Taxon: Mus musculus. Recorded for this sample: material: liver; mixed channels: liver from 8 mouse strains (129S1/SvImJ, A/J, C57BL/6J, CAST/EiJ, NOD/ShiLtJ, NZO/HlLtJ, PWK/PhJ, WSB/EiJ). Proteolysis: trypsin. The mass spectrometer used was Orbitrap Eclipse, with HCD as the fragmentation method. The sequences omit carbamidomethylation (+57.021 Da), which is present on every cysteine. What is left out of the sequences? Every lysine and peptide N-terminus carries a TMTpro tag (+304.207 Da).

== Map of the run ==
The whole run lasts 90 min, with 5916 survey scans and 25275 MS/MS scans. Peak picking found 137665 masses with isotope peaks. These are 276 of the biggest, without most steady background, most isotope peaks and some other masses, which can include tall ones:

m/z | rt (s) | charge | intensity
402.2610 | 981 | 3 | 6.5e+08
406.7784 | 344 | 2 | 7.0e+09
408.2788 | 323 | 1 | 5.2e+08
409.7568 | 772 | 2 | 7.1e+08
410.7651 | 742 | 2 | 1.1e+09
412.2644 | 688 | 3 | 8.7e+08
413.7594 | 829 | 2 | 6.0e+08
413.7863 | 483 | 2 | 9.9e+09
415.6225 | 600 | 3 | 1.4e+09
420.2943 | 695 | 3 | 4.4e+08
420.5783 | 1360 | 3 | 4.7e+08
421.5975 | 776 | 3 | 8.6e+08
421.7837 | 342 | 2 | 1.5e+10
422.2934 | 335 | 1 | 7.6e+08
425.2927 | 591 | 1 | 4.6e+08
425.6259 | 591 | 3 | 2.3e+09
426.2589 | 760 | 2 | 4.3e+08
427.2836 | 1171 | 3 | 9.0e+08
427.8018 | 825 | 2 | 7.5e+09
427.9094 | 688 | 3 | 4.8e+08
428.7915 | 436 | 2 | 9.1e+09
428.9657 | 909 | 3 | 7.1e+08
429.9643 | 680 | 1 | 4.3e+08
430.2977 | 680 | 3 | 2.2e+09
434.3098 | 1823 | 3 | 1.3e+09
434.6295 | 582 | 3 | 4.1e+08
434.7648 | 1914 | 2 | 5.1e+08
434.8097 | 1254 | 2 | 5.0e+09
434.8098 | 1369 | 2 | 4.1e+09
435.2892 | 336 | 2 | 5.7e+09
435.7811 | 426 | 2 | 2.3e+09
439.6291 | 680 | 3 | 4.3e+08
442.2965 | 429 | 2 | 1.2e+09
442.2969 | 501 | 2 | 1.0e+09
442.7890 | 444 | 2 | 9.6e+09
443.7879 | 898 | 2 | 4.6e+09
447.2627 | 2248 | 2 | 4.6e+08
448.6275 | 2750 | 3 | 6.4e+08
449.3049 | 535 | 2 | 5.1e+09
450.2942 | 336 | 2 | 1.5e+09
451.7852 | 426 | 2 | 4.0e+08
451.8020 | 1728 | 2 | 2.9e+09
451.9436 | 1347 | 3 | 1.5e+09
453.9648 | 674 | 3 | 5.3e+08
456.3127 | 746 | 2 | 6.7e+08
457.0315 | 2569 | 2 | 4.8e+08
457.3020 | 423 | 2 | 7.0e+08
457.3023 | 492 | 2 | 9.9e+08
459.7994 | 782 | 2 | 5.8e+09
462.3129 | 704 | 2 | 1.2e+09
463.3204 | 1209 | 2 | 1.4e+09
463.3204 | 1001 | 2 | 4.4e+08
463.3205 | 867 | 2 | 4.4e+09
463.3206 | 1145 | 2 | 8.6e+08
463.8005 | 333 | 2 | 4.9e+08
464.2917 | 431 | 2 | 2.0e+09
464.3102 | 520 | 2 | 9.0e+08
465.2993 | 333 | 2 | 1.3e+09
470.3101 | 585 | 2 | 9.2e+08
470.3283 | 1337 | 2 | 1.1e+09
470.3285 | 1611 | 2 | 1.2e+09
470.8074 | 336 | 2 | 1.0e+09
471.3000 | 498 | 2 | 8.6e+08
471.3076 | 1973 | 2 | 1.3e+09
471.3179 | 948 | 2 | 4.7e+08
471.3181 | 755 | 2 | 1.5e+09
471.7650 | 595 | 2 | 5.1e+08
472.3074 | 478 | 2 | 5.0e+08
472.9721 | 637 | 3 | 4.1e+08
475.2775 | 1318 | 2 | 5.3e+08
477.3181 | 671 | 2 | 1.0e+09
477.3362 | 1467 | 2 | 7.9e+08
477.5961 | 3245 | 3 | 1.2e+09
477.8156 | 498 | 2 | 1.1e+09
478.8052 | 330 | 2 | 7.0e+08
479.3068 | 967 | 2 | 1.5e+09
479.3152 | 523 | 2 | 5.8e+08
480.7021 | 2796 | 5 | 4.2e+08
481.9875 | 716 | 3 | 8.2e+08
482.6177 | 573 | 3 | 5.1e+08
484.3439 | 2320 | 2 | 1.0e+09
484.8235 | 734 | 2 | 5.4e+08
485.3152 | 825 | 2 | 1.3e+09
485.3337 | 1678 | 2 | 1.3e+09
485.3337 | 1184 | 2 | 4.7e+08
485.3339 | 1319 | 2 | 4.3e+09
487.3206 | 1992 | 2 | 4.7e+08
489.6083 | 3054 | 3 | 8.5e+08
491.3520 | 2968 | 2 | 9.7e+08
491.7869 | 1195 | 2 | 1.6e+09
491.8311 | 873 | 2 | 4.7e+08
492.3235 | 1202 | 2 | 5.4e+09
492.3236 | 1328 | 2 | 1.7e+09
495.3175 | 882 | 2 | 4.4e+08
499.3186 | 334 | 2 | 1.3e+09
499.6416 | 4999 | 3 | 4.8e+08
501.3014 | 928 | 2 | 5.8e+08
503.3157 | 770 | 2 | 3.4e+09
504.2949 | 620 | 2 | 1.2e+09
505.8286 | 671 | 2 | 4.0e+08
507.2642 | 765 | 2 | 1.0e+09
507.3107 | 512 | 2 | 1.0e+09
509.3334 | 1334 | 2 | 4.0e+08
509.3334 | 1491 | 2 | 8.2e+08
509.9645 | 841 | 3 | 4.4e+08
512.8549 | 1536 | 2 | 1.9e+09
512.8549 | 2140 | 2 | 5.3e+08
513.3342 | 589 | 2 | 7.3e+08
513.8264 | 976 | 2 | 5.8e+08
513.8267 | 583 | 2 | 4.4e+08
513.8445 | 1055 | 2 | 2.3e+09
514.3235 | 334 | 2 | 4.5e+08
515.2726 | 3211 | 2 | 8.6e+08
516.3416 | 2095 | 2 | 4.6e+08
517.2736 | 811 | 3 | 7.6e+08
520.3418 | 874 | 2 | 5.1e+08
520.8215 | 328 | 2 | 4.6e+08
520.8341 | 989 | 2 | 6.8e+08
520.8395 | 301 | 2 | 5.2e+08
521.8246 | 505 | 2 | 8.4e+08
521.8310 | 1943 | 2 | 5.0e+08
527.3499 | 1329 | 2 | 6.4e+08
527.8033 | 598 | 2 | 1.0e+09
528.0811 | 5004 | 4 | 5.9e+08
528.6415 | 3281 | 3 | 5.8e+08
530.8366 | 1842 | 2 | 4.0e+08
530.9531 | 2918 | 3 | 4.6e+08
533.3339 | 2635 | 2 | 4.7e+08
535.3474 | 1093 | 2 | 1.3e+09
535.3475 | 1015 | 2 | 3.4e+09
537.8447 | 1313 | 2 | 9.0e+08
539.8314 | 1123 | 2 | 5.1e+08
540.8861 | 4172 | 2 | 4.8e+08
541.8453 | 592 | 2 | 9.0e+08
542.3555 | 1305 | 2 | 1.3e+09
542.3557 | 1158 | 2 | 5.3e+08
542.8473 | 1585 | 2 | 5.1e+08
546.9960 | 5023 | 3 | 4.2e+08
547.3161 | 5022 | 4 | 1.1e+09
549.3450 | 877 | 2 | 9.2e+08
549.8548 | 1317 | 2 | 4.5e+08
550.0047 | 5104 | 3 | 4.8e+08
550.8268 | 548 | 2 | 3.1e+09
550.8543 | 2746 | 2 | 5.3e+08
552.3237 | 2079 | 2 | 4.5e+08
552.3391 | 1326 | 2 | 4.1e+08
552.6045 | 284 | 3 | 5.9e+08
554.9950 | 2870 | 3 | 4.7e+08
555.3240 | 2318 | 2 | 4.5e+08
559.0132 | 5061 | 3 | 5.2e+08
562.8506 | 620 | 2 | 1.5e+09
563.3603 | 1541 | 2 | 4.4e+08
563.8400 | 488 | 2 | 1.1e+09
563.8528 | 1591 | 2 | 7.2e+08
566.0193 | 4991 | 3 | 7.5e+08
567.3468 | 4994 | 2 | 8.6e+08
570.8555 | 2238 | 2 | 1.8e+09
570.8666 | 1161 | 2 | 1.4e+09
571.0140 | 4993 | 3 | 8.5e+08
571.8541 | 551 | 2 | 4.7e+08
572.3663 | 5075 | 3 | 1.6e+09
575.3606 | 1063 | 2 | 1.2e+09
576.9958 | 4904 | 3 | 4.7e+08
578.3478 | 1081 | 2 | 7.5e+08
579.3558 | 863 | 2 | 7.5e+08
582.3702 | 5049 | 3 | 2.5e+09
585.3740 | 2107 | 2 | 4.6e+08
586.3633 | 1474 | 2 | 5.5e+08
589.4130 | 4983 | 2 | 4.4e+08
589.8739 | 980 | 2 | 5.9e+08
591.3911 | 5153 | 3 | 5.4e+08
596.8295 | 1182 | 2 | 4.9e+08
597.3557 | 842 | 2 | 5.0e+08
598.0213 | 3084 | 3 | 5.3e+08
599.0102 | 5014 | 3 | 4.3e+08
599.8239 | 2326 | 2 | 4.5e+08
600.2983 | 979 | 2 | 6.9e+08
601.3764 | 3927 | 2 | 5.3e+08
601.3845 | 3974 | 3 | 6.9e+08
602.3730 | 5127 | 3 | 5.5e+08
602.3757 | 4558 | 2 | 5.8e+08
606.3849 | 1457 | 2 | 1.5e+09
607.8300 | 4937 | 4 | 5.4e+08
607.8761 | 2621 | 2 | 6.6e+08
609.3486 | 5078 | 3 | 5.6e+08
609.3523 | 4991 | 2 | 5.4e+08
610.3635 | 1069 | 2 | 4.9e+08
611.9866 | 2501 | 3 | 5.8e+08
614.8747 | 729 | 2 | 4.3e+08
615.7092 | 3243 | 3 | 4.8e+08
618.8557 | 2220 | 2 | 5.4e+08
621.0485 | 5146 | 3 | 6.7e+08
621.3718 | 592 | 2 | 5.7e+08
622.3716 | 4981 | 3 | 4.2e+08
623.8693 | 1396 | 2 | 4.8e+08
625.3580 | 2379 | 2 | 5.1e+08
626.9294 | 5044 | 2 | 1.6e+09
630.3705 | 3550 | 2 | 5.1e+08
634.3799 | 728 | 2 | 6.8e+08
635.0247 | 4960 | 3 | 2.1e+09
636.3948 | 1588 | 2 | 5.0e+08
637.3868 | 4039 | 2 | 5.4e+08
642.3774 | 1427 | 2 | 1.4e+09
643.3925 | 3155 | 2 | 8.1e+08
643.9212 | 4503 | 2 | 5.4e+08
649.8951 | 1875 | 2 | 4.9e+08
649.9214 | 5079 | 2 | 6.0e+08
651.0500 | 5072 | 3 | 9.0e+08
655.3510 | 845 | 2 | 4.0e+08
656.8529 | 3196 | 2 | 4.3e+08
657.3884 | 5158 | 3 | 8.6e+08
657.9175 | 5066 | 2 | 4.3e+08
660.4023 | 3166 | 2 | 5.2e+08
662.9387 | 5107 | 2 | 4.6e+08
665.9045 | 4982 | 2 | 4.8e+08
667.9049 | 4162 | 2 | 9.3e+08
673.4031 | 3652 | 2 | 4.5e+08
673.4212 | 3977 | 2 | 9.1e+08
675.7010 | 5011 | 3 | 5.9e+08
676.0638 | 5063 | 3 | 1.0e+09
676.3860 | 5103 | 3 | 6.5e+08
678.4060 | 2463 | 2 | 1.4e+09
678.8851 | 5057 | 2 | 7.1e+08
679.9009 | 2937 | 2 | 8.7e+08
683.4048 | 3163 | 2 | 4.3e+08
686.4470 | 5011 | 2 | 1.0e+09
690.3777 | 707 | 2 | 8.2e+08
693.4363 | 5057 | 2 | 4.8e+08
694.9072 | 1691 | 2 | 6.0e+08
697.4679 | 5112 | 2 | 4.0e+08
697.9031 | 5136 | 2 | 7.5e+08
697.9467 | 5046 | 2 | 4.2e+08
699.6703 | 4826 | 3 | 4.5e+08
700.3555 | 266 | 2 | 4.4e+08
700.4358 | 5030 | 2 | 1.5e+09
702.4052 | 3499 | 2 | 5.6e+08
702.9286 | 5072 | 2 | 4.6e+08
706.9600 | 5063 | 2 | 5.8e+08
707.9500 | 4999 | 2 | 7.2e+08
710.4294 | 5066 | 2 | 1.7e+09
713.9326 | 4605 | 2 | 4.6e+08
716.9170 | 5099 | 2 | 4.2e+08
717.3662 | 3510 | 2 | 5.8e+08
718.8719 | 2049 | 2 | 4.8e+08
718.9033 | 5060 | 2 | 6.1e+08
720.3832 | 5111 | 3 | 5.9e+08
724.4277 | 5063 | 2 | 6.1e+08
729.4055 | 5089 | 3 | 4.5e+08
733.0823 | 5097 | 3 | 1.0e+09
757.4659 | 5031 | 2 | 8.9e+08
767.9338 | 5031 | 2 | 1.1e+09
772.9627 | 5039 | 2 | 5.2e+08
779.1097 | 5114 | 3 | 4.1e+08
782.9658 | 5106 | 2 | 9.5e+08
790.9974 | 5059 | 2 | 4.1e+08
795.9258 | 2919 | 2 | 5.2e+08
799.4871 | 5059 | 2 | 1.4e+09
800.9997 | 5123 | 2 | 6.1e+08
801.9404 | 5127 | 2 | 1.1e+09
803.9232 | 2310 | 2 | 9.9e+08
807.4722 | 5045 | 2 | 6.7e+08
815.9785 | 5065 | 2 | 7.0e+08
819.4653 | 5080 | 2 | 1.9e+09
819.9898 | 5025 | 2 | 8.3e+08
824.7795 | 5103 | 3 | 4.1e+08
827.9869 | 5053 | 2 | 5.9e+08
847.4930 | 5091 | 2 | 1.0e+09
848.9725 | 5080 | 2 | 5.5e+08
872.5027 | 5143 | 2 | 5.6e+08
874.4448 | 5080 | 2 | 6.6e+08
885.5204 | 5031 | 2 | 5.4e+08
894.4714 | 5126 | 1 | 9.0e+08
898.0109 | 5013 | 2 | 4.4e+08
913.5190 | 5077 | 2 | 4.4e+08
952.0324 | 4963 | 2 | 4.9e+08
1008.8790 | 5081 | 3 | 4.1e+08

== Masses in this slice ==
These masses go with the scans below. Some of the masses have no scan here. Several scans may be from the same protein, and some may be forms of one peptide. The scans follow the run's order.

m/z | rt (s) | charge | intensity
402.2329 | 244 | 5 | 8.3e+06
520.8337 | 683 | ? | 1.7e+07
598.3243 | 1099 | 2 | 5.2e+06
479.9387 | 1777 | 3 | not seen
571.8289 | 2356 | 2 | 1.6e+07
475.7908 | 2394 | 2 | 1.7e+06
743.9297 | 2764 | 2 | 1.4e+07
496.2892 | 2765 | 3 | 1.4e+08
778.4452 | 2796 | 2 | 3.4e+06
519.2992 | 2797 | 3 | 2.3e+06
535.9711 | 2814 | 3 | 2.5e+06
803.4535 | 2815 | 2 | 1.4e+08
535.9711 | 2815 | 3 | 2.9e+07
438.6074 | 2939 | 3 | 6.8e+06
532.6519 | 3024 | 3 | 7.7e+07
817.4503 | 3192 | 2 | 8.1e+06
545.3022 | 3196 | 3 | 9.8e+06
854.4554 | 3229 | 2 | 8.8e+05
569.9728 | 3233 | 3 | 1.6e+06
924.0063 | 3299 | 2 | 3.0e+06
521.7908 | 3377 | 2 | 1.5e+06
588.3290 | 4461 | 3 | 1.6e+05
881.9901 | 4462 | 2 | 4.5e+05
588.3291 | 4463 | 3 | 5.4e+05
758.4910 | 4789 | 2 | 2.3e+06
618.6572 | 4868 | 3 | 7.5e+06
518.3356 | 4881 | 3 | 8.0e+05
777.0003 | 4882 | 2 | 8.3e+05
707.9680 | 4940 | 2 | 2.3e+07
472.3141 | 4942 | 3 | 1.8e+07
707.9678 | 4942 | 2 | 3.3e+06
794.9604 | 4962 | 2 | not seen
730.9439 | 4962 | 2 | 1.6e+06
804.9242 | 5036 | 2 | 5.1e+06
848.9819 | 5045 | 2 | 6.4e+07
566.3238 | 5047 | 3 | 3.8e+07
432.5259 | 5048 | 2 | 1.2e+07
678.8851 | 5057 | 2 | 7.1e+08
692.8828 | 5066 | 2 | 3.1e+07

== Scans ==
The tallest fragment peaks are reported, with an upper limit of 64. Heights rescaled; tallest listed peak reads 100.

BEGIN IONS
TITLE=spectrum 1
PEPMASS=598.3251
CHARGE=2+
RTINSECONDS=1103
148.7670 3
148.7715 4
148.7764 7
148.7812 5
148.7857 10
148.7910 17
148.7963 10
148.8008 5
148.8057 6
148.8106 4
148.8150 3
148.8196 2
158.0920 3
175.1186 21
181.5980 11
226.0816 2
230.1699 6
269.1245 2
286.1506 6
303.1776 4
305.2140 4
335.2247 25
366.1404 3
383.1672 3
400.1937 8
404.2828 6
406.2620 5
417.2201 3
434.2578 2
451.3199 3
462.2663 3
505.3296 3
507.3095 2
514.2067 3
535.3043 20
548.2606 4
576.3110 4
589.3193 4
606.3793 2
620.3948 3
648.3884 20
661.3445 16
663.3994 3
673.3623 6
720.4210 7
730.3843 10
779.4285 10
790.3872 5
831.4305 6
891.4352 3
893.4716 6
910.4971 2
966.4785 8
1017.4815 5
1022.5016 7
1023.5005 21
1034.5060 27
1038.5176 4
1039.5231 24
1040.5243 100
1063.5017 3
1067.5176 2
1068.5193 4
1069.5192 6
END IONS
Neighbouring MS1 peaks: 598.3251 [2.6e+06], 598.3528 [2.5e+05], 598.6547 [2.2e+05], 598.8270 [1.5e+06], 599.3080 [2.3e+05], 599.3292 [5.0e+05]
Assignments:
y1 175.12
y2 303.18
y3 417.22
y4 548.26
y5 661.34
y6 790.39
b1 406.26
b2 535.30
b3 648.39
b4 779.43
b5 893.47
y1-NH3 158.09
y2-NH3 286.15
y3-NH3 400.19
a2 507.31
a3 620.39
precursor-H2O 2+ 589.32
intact tag 305.21
Putative peptide: TEIMNQR
Conf.: 99%
Lower-ranked matches: none
Protein: Hydroxymethylglutaryl-CoA synthase, mitochondrial (Hmgcs2, P54869)

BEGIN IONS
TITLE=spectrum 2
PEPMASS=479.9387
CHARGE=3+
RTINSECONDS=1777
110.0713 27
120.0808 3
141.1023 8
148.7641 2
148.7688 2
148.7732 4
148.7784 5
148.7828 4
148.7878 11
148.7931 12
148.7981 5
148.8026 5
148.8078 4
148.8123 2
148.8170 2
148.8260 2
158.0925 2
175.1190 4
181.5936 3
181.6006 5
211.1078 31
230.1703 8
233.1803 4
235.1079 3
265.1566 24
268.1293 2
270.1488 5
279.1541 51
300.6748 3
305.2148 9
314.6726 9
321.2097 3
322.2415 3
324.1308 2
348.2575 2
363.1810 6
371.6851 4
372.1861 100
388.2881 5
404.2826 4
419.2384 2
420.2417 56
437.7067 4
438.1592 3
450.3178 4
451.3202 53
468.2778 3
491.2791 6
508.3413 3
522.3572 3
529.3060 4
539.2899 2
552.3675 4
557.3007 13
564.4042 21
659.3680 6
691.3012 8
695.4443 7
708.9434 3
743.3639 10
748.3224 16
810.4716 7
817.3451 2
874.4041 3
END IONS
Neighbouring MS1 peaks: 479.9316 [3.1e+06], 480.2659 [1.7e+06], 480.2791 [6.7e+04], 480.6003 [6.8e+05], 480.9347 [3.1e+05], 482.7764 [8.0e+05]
Assignments:
y1 451.32
y2 564.40
y3 695.44
y4 810.47
b1 420.24
b2 557.30
b2 2+ 279.15
b3 2+ 314.67
b4 743.36
b4 2+ 372.19
b5 874.40
b5 2+ 437.71
b2-H2O 539.29
b2-H2O 2+ 270.15
b4-H2O 2+ 363.18
a2 529.31
int(HAD) 324.13
imm. H 110.07
intact tag 305.21
Putative peptide: DHADMLK
Conf.: 99%
Lower-ranked matches: none
Protein: Vitamin K-dependent gamma-carboxylase (Ggcx, Q9QYC7)

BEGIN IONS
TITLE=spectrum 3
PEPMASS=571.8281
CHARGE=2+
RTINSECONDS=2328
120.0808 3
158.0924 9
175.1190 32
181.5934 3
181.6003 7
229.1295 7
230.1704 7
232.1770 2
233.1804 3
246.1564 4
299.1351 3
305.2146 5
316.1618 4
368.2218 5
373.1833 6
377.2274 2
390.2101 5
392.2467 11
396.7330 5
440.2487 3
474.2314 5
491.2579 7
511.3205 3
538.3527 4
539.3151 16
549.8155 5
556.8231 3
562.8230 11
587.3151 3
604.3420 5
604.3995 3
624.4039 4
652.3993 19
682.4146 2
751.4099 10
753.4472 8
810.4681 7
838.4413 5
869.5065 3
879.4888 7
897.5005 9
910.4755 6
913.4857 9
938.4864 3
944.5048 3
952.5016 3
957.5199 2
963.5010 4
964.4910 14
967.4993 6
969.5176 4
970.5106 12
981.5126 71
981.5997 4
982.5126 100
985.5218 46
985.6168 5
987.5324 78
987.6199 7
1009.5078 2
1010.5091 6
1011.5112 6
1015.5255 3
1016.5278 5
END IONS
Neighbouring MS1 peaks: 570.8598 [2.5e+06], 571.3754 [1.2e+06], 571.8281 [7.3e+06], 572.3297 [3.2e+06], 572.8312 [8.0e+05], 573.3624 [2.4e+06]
Assignments:
y1 175.12
y2 246.16
y4 390.21
y5 491.26
y6 604.34
y7 751.41
b1 392.25
b2 539.32
b3 652.40
b4 753.45
b5 810.47
b6 897.50
y1-NH3 158.09
y2-NH3 229.13
y3-NH3 316.16
y4-NH3 373.18
y5-NH3 474.23
y6-NH3 587.32
b6-H2O 879.49
a2 511.32
a3 624.40
a6 869.51
precursor-H2O 2+ 562.82
imm. F 120.08
intact tag 305.21
Putative peptide: SFLTGSAR
Conf.: 99%
Lower-ranked matches: none
Protein: UDP-glucuronosyltransferase 1A9 (Ugt1a9, Q62452)

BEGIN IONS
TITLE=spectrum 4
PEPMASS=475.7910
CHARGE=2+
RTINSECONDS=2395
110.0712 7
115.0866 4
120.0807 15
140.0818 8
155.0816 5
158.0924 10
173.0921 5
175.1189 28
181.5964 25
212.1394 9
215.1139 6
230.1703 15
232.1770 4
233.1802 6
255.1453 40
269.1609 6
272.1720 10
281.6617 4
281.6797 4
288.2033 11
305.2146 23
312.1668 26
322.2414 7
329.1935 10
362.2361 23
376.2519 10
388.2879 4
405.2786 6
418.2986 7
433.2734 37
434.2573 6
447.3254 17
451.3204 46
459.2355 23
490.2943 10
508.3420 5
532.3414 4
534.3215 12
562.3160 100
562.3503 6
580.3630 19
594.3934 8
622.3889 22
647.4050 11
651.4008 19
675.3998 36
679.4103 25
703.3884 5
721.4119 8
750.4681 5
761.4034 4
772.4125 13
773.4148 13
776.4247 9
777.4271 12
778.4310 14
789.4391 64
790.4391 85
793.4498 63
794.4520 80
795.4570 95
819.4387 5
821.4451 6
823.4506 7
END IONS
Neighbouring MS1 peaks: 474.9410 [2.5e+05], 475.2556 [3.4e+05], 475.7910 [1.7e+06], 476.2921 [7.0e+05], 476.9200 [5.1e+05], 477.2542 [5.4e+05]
Assignments: -
Putative peptide: unknown

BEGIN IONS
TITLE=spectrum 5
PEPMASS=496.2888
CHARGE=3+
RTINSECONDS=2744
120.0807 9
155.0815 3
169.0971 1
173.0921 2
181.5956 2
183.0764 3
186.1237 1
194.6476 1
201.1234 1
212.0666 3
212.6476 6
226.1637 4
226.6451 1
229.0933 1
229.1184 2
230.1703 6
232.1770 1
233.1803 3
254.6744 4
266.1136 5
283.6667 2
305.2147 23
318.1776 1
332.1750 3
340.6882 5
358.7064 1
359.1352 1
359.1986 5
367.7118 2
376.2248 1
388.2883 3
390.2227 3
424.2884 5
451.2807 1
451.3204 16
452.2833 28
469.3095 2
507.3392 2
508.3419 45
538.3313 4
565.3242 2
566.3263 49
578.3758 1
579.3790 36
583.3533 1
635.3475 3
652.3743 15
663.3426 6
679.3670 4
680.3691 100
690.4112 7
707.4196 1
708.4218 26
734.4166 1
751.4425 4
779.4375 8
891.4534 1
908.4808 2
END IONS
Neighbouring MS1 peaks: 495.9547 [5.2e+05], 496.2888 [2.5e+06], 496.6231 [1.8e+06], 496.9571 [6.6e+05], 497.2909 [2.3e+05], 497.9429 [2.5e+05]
Assignments:
y1 451.32
y1 2+ 226.16
y2 508.34
y2 2+ 254.67
y3 579.38
y4 708.42
b1 452.28
b2 566.33
b3 680.37
b4 779.44
b5 908.48
y4-H2O 690.41
b3-NH3 663.34
b5-NH3 891.45
a1 424.29
a2 538.33
a3 652.37
a4 751.44
int(VE-CO) 201.12
int(NN) 229.09
int(VE) 229.12
imm. F 120.08
intact tag 305.21
Putative peptide: FNNVEAGK
Conf.: 99%
Lower-ranked matches: none
Protein: Hydroxymethylglutaryl-CoA synthase, mitochondrial (Hmgcs2, P54869)

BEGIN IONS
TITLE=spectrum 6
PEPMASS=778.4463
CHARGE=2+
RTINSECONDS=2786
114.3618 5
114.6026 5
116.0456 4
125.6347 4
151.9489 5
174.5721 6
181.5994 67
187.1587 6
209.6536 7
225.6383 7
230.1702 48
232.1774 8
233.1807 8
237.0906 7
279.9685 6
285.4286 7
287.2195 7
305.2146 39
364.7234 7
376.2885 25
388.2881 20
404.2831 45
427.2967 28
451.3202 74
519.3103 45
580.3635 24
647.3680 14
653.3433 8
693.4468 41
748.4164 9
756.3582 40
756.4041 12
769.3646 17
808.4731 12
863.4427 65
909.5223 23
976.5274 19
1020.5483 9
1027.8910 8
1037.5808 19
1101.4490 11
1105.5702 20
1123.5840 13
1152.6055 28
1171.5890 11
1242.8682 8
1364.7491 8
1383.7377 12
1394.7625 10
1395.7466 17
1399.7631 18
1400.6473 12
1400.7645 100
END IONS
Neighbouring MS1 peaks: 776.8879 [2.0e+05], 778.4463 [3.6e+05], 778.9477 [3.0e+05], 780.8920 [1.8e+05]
Assignments:
y1 451.32
y2 580.36
y3 693.45
y4 808.47
y5 909.52
y6 1037.58
y7 1152.61
b1 404.28
b2 519.31
b3 647.37
b4 748.42
b5 863.44
b6 976.53
b7 1105.57
y6-NH3 1020.55
a1 376.29
intact tag 305.21
Putative peptide: VDQTDLEK
Conf.: 99%
Lower-ranked matches: none
Protein: Hydroxymethylglutaryl-CoA synthase, mitochondrial (Hmgcs2, P54869)

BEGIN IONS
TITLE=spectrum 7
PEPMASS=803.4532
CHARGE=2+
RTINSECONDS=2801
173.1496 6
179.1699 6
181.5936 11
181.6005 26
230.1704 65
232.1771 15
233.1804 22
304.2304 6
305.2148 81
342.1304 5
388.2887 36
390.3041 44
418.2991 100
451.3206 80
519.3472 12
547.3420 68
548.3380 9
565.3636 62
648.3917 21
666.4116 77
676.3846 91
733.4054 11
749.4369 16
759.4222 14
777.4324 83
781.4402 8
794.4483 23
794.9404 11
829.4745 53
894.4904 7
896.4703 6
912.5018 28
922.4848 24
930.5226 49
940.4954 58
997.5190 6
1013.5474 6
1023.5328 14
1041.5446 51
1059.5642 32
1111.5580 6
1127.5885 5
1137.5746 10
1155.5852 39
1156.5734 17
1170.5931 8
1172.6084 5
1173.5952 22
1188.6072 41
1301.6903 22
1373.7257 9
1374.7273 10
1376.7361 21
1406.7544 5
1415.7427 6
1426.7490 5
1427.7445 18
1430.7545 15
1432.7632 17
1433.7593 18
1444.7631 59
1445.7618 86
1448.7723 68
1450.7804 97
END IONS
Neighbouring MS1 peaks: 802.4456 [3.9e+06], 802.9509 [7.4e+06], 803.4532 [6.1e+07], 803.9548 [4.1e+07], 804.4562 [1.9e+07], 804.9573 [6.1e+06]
Assignments:
y1 451.32
y2 565.36
y3 666.41
y4 829.47
y5 930.52
y6 1059.56
y7 1188.61
b1 418.30
b2 547.34
b3 676.38
b4 777.43
b5 940.50
b6 1041.54
b7 1155.59
y2-NH3 548.34
y7-H2O 1170.59
b4-H2O 759.42
b5-H2O 922.48
b6-H2O 1023.53
b7-H2O 1137.57
a1 390.30
a2 519.35
a3 648.39
a4 749.44
a5 912.50
a6 1013.55
a7 1127.59
precursor-H2O 2+ 794.45
precursor-NH3 2+ 794.94
intact tag 305.21
b7 13C 1156.57
Putative peptide: LEETYTNK
Conf.: 99%
Lower-ranked matches: none
Protein: Hydroxymethylglutaryl-CoA synthase, mitochondrial (Hmgcs2, P54869)

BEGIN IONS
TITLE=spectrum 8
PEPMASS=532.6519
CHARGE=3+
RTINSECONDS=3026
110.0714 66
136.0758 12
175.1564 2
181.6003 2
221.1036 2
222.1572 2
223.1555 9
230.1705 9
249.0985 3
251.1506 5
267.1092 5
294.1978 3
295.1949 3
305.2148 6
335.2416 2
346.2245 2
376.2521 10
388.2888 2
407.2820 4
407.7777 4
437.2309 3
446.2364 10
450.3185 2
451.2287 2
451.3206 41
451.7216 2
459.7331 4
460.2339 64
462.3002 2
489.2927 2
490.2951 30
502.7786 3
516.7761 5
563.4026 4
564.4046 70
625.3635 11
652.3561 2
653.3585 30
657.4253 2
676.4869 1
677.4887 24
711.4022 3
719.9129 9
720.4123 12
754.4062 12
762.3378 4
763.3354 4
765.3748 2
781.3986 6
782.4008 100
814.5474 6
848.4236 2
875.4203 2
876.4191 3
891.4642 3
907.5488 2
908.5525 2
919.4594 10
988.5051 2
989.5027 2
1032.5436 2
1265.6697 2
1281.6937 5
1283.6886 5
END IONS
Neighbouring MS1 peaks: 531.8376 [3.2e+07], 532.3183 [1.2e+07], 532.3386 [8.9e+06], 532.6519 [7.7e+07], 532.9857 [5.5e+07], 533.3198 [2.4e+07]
Assignments:
y1 451.32
y2 564.40
y3 677.49
y4 814.55
y4 2+ 407.78
b1 376.25
b2 490.30
b3 653.36
b4 782.40
b5 919.46
b5 2+ 460.23
b6 1032.54
b6 2+ 516.78
b4-NH3 765.37
b5-H2O 2+ 451.23
b5-NH3 2+ 451.72
a2 462.30
a3 625.36
a4 754.41
a5 891.46
int(HI-CO) 223.16
int(EH-H2O) 249.10
int(HI) 251.15
int(EH) 267.11
imm. H 110.07
imm. Y 136.08
intact tag 305.21
Putative peptide: ANYEHIIK
Conf.: 99%
Lower-ranked matches: none
Protein: Amine sulfotransferase (Sult3a1, O35403)

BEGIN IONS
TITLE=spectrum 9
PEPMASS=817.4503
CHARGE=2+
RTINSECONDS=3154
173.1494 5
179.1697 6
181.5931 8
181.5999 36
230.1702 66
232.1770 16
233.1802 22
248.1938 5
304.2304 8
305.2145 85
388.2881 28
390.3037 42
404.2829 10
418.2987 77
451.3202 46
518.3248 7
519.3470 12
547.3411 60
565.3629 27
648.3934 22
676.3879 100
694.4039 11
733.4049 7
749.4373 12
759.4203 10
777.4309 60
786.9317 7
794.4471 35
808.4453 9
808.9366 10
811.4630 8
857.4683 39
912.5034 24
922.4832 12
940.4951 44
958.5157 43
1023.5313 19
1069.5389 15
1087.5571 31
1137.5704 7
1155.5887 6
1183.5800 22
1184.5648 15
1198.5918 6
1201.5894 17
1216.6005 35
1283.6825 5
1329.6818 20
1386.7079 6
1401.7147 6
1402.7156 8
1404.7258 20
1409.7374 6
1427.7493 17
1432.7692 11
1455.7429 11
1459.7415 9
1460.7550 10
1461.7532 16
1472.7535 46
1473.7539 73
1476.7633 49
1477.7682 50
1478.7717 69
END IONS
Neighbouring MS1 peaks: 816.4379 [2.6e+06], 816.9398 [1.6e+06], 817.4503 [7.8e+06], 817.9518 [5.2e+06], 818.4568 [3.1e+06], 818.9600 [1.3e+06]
Relative to scan 7, this peptide measures about 27.99 Da heavier. The peaks in common include scan 7's b1, b2, b3, b4, b5, y1 and y2. Moved by the same mass: that scan's b6 to 1069.54, b7 to 1183.58, y3 to 694.40, y4 to 857.47, y5 to 958.52.
Assignments:
y1 451.32
y2 565.36
y3 694.40
y4 857.47
y5 958.52
y6 1087.56
y7 1216.60
b1 418.30
b2 547.34
b3 676.39
b4 777.43
b5 940.50
b6 1069.54
b7 1183.58
y7-H2O 1198.59
b4-H2O 759.42
b5-H2O 922.48
a1 390.30
a2 519.35
a3 648.39
a4 749.44
a5 912.50
a7 1155.59
precursor-H2O 2+ 808.45
precursor-NH3 2+ 808.94
intact tag 305.21
b7 13C 1184.56
Putative peptide: LEETYT[Formyl]NK
Conf.: 90%
Lower-ranked matches: none
Protein: Hydroxymethylglutaryl-CoA synthase, mitochondrial (Hmgcs2, P54869)

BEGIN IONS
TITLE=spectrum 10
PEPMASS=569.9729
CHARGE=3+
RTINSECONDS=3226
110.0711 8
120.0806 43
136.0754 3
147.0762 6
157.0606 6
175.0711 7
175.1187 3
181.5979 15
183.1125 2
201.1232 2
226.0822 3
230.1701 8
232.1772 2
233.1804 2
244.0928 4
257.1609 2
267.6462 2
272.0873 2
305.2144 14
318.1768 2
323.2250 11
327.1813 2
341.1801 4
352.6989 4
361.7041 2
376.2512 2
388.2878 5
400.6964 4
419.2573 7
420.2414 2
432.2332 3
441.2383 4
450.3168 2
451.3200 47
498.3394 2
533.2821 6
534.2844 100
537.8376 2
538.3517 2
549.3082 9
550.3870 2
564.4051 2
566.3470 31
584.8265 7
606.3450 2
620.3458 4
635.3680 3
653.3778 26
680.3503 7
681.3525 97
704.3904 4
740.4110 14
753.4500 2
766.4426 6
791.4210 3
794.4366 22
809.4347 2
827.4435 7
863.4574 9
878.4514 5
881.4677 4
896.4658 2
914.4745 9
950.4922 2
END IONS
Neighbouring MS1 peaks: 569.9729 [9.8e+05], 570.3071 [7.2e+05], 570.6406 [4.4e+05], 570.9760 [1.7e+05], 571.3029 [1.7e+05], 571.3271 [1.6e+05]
Assignments:
y1 451.32
y2 566.35
y3 653.38
y4 740.41
y5 827.44
y6 914.47
b1 419.26
b2 534.28
b3 681.35
b4 794.44
b5 881.47
y3-H2O 635.37
y4-H2O 2+ 361.70
y5-H2O 809.43
y6-H2O 896.47
b5-H2O 863.46
b6-H2O 950.49
a4 766.44
int(SS-CO) 147.08
int(SS-H2O) 157.06
int(SS) 175.07
int(LS-H2O) 183.11
int(LS) 201.12
imm. F 120.08
intact tag 305.21
Putative peptide: NDFLSSSSDK
Conf.: 99%
Lower-ranked matches: none
Protein: Hydroxymethylglutaryl-CoA synthase, mitochondrial (Hmgcs2, P54869)

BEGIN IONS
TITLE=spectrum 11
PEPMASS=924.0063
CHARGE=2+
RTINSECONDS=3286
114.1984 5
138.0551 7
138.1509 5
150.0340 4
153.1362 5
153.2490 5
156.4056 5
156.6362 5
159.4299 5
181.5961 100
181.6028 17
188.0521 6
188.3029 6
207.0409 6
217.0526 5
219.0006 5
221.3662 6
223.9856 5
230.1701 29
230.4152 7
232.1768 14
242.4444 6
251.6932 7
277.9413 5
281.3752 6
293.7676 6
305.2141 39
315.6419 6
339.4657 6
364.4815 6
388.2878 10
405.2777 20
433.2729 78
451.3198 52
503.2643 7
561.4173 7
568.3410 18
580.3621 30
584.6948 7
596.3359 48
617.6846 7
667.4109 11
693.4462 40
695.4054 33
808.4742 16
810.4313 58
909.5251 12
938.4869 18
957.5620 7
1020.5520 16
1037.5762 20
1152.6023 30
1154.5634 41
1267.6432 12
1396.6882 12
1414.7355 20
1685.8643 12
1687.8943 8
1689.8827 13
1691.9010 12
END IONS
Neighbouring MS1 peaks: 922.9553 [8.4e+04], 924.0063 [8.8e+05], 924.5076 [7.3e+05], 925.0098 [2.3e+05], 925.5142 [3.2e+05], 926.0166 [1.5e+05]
Against scan 6, this peptide measures about 291.12 Da heavier. The peaks in common include scan 6's y1, y2, y3, y4, y5, y6 and y7. Moved by the same mass: that scan's b1 to 695.41 (b3 here), b2 to 810.43 (b4 here), b3 to 938.49 (b5 here), b5 to 1154.56 (b7 here), b6 to 1267.64 (b8 here).
Assignments:
y1 451.32
y2 580.36
y3 693.45
y4 808.47
y5 909.53
y6 1037.58
y7 1152.60
y9 1414.74
b1 433.27
b2 596.34
b3 695.41
b4 810.43
b5 938.49
b7 1154.56
b8 1267.64
b9 1396.69
y6-NH3 1020.55
a1 405.28
a2 568.34
a3 667.41
intact tag 305.21
Putative peptide: QYVDQTDLEK
Conf.: 99%
Lower-ranked matches: none
Protein: Hydroxymethylglutaryl-CoA synthase, mitochondrial (Hmgcs2, P54869)

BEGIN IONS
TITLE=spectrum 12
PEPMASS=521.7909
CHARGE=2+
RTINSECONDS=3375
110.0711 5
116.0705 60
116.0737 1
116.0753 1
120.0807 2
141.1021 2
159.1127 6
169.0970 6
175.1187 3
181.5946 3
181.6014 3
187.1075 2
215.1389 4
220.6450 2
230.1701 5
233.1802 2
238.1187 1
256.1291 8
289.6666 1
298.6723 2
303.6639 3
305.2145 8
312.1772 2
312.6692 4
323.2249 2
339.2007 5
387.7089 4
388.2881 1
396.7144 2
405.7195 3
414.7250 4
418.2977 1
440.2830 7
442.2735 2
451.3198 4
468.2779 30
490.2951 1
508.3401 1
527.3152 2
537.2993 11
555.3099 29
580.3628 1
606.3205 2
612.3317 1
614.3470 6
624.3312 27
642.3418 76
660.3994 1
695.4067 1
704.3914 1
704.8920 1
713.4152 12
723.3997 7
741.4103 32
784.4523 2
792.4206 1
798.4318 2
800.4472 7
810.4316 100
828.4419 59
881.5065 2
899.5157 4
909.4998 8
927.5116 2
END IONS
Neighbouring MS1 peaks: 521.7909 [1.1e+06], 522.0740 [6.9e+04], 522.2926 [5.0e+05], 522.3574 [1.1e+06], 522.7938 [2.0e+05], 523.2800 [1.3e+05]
Assignments:
y1 116.07
y2 215.14
b1 468.28
b2 555.31
b3 642.34
b4 741.41
b5 828.44
b6 927.51
b2-H2O 537.30
b3-H2O 624.33
b4-H2O 723.40
b5-H2O 810.43
b6-H2O 909.50
a1 440.28
a2 527.32
a3 614.35
a4 713.42
a5 800.45
a6 899.52
int(SV-CO) 159.11
int(SV-H2O) 169.10
int(SV) 187.11
intact tag 305.21
Putative peptide: YSSVSVP
Conf.: 99%
Lower-ranked matches: none
Protein: Proteasome subunit beta type-5 (Psmb5, O55234)

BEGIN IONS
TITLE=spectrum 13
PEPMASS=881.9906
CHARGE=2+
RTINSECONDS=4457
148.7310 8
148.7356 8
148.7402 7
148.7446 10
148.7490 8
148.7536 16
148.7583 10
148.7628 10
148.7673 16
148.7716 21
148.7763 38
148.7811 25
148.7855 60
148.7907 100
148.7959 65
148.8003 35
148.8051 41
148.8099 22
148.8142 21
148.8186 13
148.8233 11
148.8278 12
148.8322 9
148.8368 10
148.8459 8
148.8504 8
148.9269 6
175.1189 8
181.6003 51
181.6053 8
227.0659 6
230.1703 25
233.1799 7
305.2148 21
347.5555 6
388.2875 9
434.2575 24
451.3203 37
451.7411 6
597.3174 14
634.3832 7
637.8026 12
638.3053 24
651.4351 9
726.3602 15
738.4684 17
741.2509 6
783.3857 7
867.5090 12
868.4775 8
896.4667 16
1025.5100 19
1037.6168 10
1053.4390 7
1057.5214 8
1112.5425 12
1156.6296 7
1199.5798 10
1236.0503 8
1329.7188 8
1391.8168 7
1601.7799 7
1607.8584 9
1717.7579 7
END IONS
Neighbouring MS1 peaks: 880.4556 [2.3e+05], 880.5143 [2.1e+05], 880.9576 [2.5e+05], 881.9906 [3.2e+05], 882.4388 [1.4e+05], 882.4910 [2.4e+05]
Assignments:
y1 451.32
y3 651.44
y4 738.47
y5 867.51
y7 1037.62
y9 1329.72
b1 434.26
b2 597.32
b3 726.36
b4 783.39
b5 896.47
b6 1025.51
b7 1112.54
b8 1199.58
a5 868.48
intact tag 305.21
Putative peptide: EYEGLESSLK
Conf.: 99%
Lower-ranked matches: none
Protein: Melanoma inhibitory activity protein 2 (Mia2, Q91ZV0)

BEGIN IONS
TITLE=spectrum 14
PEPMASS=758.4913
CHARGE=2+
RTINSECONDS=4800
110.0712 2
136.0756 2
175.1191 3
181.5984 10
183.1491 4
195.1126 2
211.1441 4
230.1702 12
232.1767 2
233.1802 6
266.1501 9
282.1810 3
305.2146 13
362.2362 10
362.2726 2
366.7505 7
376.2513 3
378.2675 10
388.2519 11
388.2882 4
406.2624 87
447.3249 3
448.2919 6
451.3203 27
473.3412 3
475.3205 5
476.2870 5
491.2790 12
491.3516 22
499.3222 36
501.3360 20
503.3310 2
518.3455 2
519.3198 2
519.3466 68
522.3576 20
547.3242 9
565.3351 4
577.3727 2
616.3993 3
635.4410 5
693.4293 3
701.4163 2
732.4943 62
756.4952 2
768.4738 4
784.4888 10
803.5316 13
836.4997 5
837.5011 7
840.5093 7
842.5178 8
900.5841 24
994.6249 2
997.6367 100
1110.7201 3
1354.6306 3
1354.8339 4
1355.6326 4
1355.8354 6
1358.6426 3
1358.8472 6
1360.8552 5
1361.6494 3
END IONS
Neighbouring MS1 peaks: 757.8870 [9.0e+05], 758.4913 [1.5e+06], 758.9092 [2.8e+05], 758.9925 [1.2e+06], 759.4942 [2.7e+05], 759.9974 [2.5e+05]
Assignments:
y1 451.32
y2 522.36
y3 635.44
y4 732.49
y4 2+ 366.75
y5 803.53
y6 900.58
y7 997.64
y7 2+ 499.32
y8 1110.72
b1 406.26
b2 519.35
b3 616.40
b5 784.49
b7 994.62
b2-H2O 501.34
a1 378.27
a2 491.35
a5 756.50
int(IP-CO) 183.15
int(PP) 195.11
int(IP) 211.14
int(PPA) 266.15
int(APL) 282.18
int(PPAPL) 476.29
int(PPAPLA) 547.32
intact tag 305.21
Putative peptide: TIPPAPLAK
Conf.: 99%
Lower-ranked matches: none
Protein: Hydroxymethylglutaryl-CoA synthase, mitochondrial (Hmgcs2, P54869)

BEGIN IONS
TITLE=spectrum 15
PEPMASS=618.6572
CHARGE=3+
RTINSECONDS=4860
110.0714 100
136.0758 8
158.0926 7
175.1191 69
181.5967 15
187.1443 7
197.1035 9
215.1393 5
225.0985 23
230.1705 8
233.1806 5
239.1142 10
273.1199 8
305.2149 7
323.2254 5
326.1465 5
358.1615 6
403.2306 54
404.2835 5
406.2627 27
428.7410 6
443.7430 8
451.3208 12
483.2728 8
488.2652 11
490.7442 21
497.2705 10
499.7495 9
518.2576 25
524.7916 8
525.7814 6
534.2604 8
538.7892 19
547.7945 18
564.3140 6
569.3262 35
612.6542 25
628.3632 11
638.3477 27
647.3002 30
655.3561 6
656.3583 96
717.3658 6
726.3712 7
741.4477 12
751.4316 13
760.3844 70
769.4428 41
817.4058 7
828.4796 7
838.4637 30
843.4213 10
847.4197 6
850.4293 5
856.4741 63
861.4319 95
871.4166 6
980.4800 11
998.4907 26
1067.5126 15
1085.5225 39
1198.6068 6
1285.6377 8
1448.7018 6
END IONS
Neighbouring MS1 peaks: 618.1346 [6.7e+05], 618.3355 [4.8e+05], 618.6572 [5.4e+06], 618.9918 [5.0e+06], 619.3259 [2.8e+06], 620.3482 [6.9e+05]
Assignments:
y1 175.12
y3 403.23
y4 518.26
y5 647.30
y6 760.38
y7 861.43
y8 998.49
y8 2+ 499.75
y9 1085.52
y10 1198.61
y11 1285.64
y12 1448.70
b1 406.26
b2 569.33
b3 656.36
b4 769.44
b5 856.47
b6 2+ 497.27
b7 2+ 547.79
b10 2+ 726.37
y1-NH3 158.09
y2-NH3 273.12
y7-H2O 843.42
y8-H2O 980.48
y8-H2O 2+ 490.74
y9-H2O 1067.51
y9-H2O 2+ 534.26
b3-H2O 638.35
b4-H2O 751.43
b5-H2O 838.46
b6-H2O 2+ 488.27
b7-H2O 2+ 538.79
b10-H2O 2+ 717.37
a3 628.36
a4 741.45
a5 828.48
precursor-H2O 3+ 612.65
int(TL-CO) 187.14
int(SH-CO) 197.10
int(TL) 215.14
int(SH) 225.10
int(HT) 239.11
int(SHT) 326.15
int(LED) 358.16
imm. H 110.07
imm. Y 136.08
intact tag 305.21
Putative peptide: TYSISHTLEDLDR
Conf.: 99%
Lower-ranked matches: none
Protein: UDP-glucuronosyltransferase 1A9 (Ugt1a9, Q62452)

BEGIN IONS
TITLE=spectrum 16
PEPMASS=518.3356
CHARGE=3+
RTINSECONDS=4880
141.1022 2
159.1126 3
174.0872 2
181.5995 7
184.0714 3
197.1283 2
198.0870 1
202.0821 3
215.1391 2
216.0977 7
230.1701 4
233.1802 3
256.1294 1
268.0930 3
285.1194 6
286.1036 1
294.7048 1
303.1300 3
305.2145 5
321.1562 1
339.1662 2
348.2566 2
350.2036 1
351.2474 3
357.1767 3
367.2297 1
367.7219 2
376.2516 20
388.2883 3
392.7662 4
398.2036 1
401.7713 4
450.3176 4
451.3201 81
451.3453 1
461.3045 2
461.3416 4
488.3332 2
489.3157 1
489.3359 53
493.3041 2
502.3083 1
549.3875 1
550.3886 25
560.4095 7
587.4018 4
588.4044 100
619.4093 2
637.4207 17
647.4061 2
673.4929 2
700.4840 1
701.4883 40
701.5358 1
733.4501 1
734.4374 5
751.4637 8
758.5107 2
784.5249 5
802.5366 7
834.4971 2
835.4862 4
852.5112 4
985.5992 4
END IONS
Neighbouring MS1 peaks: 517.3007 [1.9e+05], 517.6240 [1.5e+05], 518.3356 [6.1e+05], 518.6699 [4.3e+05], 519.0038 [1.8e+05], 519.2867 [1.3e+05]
Assignments:
y1 451.32
y2 550.39
y3 637.42
y4 751.46
y5 852.51
b1 376.25
b2 489.34
b3 588.40
b4 701.49
b5 802.54
y3-H2O 619.41
y4-H2O 733.45
y4-NH3 734.44
y4-H2O 2+ 367.23
y4-NH3 2+ 367.72
y5-H2O 834.50
y5-NH3 835.49
b5-H2O 784.52
b7-H2O 985.60
a1 348.26
a2 461.34
a3 560.41
a4 673.49
int(NS-CO) 174.09
int(NS-H2O) 184.07
int(IT-H2O) 197.13
int(TN-H2O) 198.09
int(NS) 202.08
int(IT) 215.14
int(TN) 216.10
int(TNS-H2O) 285.12
int(TNS) 303.13
intact tag 305.21
Putative peptide: ALVITNSVK
Conf.: 99%
Lower-ranked matches: none
Protein: ATP-binding cassette sub-family C member 3 (Abcc3, B2RX12)

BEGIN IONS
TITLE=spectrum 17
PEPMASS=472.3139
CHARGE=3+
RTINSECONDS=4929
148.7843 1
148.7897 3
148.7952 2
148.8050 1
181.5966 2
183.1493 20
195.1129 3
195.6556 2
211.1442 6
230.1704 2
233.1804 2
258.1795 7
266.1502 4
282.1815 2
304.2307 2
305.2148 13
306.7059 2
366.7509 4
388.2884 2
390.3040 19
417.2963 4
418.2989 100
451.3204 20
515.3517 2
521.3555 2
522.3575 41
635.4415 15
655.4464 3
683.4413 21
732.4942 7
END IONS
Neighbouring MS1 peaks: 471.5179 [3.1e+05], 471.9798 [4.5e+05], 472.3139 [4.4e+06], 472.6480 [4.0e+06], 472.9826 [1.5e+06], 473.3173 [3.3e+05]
Against scan 14, the neutral mass is about 101.05 Da lighter. The peaks in common include that scan's y1, y2, y3, y4 and y4 2+. Shifted by that mass: that scan's b2 to 418.30 (b1 here), b3 to 515.35 (b2 here), b5 to 683.44 (b4 here).
Assignments:
y1 451.32
y2 522.36
y3 635.44
y4 732.49
y4 2+ 366.75
b1 418.30
b2 515.35
b4 683.44
a1 390.30
a4 655.45
int(PL-CO) 183.15
int(PP) 195.11
int(PL) 211.14
int(PPA) 266.15
int(APL) 282.18
intact tag 305.21
Putative peptide: IPPAPLAK
Conf.: 99%
Lower-ranked matches: none
Protein: Hydroxymethylglutaryl-CoA synthase, mitochondrial (Hmgcs2, P54869)

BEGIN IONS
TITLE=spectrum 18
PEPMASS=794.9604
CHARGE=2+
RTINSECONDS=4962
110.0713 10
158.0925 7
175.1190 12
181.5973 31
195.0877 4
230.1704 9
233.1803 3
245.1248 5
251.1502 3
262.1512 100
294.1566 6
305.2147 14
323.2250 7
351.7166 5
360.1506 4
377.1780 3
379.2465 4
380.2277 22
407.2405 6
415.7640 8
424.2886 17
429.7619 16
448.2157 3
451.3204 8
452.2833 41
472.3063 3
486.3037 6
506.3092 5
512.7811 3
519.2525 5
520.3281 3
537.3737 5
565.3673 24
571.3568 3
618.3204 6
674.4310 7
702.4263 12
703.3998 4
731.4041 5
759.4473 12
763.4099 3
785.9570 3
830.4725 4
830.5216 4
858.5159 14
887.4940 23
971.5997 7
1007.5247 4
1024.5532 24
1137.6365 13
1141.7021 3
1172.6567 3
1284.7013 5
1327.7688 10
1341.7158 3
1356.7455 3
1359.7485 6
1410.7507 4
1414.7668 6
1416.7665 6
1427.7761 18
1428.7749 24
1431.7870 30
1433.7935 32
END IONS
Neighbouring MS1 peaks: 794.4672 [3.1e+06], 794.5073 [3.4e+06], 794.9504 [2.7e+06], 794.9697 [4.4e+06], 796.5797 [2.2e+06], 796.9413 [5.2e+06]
Assignments:
y1 175.12
y2 262.15
y3 377.18
y4 448.22
y5 519.25
y6 618.32
y7 731.40
y8 830.47
y9 887.49
y10 1024.55
y10 2+ 512.78
y11 1137.64
b1 452.28
b2 565.37
b3 702.43
b4 759.45
b5 858.52
b6 971.60
b6 2+ 486.30
b8 1141.70
b8 2+ 571.36
b10 1327.77
y1-NH3 158.09
y2-NH3 245.12
y3-NH3 360.15
y10-NH3 1007.52
a1 424.29
a2 537.37
a3 674.43
a5 830.52
precursor-H2O 2+ 785.96
int(HG) 195.09
int(LH) 251.15
int(HGV) 294.16
int(LHGV) 407.24
imm. H 110.07
intact tag 305.21
Putative peptide: FLHGVIVAADSR
Conf.: 99%
Lower-ranked matches: none
Protein: Proteasome subunit beta type-5 (Psmb5, O55234)

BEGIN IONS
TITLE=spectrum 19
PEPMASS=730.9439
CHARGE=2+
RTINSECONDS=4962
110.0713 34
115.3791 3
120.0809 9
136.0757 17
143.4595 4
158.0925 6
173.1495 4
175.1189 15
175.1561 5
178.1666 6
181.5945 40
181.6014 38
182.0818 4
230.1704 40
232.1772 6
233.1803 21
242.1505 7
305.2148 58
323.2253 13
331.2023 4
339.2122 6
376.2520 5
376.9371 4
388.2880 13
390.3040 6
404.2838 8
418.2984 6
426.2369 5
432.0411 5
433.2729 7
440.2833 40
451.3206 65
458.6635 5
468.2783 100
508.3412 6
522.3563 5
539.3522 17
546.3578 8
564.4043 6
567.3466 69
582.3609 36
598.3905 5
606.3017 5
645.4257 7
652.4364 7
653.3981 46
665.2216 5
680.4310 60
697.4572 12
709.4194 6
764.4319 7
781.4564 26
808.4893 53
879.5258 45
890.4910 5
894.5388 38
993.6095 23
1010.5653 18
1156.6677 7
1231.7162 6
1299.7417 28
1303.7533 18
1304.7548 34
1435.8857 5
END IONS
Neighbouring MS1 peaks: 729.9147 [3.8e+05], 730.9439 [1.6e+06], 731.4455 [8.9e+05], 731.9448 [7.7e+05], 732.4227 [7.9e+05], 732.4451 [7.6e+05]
Assignments:
y1 451.32
y2 582.36
y3 653.40
y4 781.46
y5 894.54
y6 993.61
b1 468.28
b2 567.35
b3 680.43
b4 808.49
b5 879.53
b6 1010.57
y4-NH3 764.43
a1 440.28
a2 539.35
a3 652.44
int(LQ) 242.15
imm. Y 136.08
intact tag 305.21
Putative peptide: YVLQAMK
Conf.: 99%
Lower-ranked matches: none
Protein: Mitochondrial import inner membrane translocase subunit TIM14 (Dnajc19, Q9CQV7)

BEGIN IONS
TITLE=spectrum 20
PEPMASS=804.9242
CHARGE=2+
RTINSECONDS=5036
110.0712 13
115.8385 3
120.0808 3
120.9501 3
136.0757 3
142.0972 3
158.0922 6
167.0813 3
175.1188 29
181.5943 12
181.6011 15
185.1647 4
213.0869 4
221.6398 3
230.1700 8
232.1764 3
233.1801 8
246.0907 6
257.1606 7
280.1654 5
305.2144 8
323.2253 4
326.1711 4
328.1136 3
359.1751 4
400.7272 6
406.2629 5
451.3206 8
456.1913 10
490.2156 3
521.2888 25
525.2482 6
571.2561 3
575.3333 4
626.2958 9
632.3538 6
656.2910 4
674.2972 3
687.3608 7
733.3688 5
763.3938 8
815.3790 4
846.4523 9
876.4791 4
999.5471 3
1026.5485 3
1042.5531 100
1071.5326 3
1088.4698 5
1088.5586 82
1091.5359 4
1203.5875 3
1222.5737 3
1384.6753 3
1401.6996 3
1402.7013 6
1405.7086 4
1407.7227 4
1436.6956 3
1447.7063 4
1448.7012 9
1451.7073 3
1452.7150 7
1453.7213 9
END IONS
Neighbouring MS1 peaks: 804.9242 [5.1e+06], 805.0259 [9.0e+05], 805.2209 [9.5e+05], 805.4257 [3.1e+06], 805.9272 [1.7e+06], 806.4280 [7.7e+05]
Assignments:
y1 175.12
y5 575.33
y6 632.35
y7 763.39
y8 876.48
y10 1088.56
y11 1203.59
b1 406.26
b2 521.29
b4 733.37
b5 846.45
b8 1091.54
b9 1222.57
y1-NH3 158.09
y2-NH3 257.16
y10-NH3 1071.53
int(MGG) 246.09
int(PS[Formyl]I) 326.17
int(DPS[Formyl]) 328.11
int(IMGG) 359.18
int(PS[Formyl]IMGG) 571.26
intact tag 305.21
Putative peptide: TDPS[Formyl]IMGGMIVR
Conf.: 90%
Lower-ranked matches: none
Protein: ATP synthase peripheral stalk subunit OSCP, mitochondrial (Atp5po, Q9DB20)

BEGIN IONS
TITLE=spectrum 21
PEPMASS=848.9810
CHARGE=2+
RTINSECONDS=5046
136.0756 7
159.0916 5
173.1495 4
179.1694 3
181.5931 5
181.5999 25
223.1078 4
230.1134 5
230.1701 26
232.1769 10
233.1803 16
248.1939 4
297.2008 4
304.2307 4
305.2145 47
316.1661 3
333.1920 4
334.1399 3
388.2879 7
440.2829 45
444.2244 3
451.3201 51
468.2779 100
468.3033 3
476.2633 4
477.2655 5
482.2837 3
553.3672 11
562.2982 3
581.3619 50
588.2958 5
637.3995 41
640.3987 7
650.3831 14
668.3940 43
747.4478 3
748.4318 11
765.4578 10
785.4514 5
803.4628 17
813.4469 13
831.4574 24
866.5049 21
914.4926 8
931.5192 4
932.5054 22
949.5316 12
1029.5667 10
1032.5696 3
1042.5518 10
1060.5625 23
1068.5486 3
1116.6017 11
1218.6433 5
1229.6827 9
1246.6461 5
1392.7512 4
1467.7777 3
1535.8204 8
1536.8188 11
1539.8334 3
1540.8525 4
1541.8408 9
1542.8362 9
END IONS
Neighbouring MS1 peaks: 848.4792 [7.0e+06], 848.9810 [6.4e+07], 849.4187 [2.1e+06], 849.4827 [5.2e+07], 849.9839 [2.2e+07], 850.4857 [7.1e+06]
Assignments:
y1 451.32
y2 637.40
y3 765.46
y4 866.50
y5 1029.57
y6 1116.60
y7 1229.68
b1 468.28
b2 581.36
b3 668.39
b4 831.46
b5 932.51
b6 1060.56
b7 1246.65
y3-H2O 747.45
y3-NH3 748.43
b3-H2O 650.38
b4-H2O 813.45
b5-H2O 914.49
b6-H2O 1042.55
a1 440.28
a2 553.37
a3 640.40
a4 803.46
a6 1032.57
a7 1218.64
int(TQ) 230.11
imm. Y 136.08
imm. W 159.09
intact tag 305.21
Putative peptide: YLSYTQWK
Conf.: 99%
Lower-ranked matches: none
Protein: UDP-glucuronosyltransferase 1A9 (Ugt1a9, Q62452)

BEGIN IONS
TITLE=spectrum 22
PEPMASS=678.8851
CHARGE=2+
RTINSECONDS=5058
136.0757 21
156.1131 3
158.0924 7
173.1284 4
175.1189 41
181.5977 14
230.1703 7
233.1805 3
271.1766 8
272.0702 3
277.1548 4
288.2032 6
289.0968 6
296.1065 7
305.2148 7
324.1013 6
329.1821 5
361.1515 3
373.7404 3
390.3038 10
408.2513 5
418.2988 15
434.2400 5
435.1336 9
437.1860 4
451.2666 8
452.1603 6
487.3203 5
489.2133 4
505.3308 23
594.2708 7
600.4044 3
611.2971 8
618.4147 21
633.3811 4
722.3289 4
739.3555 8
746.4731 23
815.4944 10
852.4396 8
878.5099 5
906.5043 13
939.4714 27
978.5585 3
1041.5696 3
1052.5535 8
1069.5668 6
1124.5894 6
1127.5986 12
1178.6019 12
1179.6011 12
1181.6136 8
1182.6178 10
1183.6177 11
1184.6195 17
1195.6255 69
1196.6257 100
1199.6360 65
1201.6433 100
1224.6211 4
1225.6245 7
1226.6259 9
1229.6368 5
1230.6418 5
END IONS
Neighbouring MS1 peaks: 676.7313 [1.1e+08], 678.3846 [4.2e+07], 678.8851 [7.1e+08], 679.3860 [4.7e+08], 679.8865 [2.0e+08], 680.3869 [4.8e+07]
Assignments:
y1 175.12
y2 288.20
y3 451.27
y4 611.30
y5 739.36
y6 852.44
y7 939.47
b1 418.30
b2 505.33
b3 618.41
b4 746.47
b5 906.50
b6 1069.57
y1-NH3 158.09
y2-NH3 271.18
y3-NH3 434.24
y4-NH3 594.27
y5-NH3 722.33
b2-H2O 487.32
b3-H2O 600.40
a1 390.30
a5 878.51
a6 1041.57
int(SIQ) 329.18
int(CYL) 437.19
int(QCY) 452.16
int(SIQC) 489.21
imm. Y 136.08
intact tag 305.21
Putative peptide: LSIQCYLR
Conf.: 99%
Lower-ranked matches: none
Protein: Hydroxymethylglutaryl-CoA synthase, mitochondrial (Hmgcs2, P54869)

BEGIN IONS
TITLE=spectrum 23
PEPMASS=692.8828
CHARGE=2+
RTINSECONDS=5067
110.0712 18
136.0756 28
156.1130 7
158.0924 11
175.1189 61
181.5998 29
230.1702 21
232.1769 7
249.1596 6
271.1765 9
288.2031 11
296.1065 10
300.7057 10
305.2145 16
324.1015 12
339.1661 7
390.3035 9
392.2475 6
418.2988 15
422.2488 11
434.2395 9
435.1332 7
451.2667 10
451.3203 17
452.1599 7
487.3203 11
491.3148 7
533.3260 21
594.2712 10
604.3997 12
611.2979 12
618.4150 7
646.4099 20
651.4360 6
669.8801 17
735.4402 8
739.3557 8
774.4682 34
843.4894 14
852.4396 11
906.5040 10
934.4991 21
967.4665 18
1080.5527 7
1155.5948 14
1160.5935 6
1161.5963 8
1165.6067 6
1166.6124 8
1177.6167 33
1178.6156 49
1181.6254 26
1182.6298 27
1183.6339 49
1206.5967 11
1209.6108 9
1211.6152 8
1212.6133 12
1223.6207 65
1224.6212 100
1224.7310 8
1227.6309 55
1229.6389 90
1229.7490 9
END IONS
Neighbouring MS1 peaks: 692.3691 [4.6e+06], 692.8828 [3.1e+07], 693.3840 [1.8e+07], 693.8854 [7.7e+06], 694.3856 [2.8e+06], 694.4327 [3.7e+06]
Compared with scan 22, the neutral mass is about 28.00 Da heavier. Recurring here: scan 22's b1, y1, y2, y3, y4, y5 and y6. Shifted by that mass: that scan's b2 to 533.33, b3 to 646.41, b4 to 774.47, b5 to 934.50, y7 to 967.47.
Assignments:
y1 175.12
y2 288.20
y3 451.27
y4 611.30
y5 739.36
y6 852.44
y7 967.47
b1 418.30
b2 533.33
b3 646.41
b4 774.47
b5 934.50
y1-NH3 158.09
y2-NH3 271.18
y3-NH3 434.24
y4-NH3 594.27
a1 390.30
a3 618.42
a5 906.50
int(QCY) 452.16
imm. Y 136.08
intact tag 305.21
Putative peptide: LS[Formyl]IQCYLR
Conf.: 90%
Lower-ranked matches: none
Protein: Hydroxymethylglutaryl-CoA synthase, mitochondrial (Hmgcs2, P54869)

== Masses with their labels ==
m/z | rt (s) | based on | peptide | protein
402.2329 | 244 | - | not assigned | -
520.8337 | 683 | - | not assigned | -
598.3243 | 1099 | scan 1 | TEIMNQR | Hmgcs2
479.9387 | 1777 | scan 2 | DHADMLK | Ggcx
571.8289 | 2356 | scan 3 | SFLTGSAR | Ugt1a9
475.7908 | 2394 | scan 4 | not assigned | -
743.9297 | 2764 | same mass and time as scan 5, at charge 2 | FNNVEAGK | Hmgcs2
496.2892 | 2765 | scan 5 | FNNVEAGK | Hmgcs2
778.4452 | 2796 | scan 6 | VDQTDLEK | Hmgcs2
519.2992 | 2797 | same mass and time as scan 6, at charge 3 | VDQTDLEK | Hmgcs2
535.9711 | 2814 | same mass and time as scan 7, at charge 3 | LEETYTNK | Hmgcs2
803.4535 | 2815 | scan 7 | LEETYTNK | Hmgcs2
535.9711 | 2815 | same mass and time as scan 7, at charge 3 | LEETYTNK | Hmgcs2
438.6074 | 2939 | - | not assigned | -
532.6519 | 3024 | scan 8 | ANYEHIIK | Sult3a1
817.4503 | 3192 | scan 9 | LEETYT[Formyl]NK | Hmgcs2
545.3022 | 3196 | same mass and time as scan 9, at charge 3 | LEETYT[Formyl]NK | Hmgcs2
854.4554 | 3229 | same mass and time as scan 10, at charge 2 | NDFLSSSSDK | Hmgcs2
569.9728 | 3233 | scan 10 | NDFLSSSSDK | Hmgcs2
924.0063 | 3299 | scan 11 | QYVDQTDLEK | Hmgcs2
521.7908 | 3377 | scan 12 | YSSVSVP | Psmb5
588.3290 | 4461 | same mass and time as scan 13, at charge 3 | EYEGLESSLK | Mia2
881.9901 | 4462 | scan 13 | EYEGLESSLK | Mia2
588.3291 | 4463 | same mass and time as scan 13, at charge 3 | EYEGLESSLK | Mia2
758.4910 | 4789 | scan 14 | TIPPAPLAK | Hmgcs2
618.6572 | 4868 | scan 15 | TYSISHTLEDLDR | Ugt1a9
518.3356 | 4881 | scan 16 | ALVITNSVK | Abcc3
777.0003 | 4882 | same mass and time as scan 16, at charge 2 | ALVITNSVK | Abcc3
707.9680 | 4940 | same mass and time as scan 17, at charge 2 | IPPAPLAK | Hmgcs2
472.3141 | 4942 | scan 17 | IPPAPLAK | Hmgcs2
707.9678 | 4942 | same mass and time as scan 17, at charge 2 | IPPAPLAK | Hmgcs2
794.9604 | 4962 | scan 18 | FLHGVIVAADSR | Psmb5
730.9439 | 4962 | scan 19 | YVLQAMK | Dnajc19
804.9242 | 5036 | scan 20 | TDPS[Formyl]IMGGMIVR | Atp5po
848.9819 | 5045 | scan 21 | YLSYTQWK | Ugt1a9
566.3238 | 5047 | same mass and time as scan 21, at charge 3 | YLSYTQWK | Ugt1a9
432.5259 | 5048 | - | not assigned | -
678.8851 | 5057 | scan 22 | LSIQCYLR | Hmgcs2
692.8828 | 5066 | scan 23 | LS[Formyl]IQCYLR | Hmgcs2

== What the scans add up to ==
- Scans 1, 5, 6, 7, 9, 10, 11, 14, 17, 22 and 23: 9 peptides of Hydroxymethylglutaryl-CoA synthase, mitochondrial (Hmgcs2, P54869). These scans cover residues 38-46, 66-83, 257-264, 318-327, 343-350 and 461-467 of its 508 residues.
- Scans 3, 15 and 21: 3 peptides of UDP-glucuronosyltransferase 1A9 (Ugt1a9, Q62452). These scans cover residues 74-86, 90-97 and 105-112 of its 528 residues.
- Scans 12 and 18: 2 peptides of Proteasome subunit beta type-5 (Psmb5, O55234). These scans cover residues 67-78 and 258-264 of its 264 residues.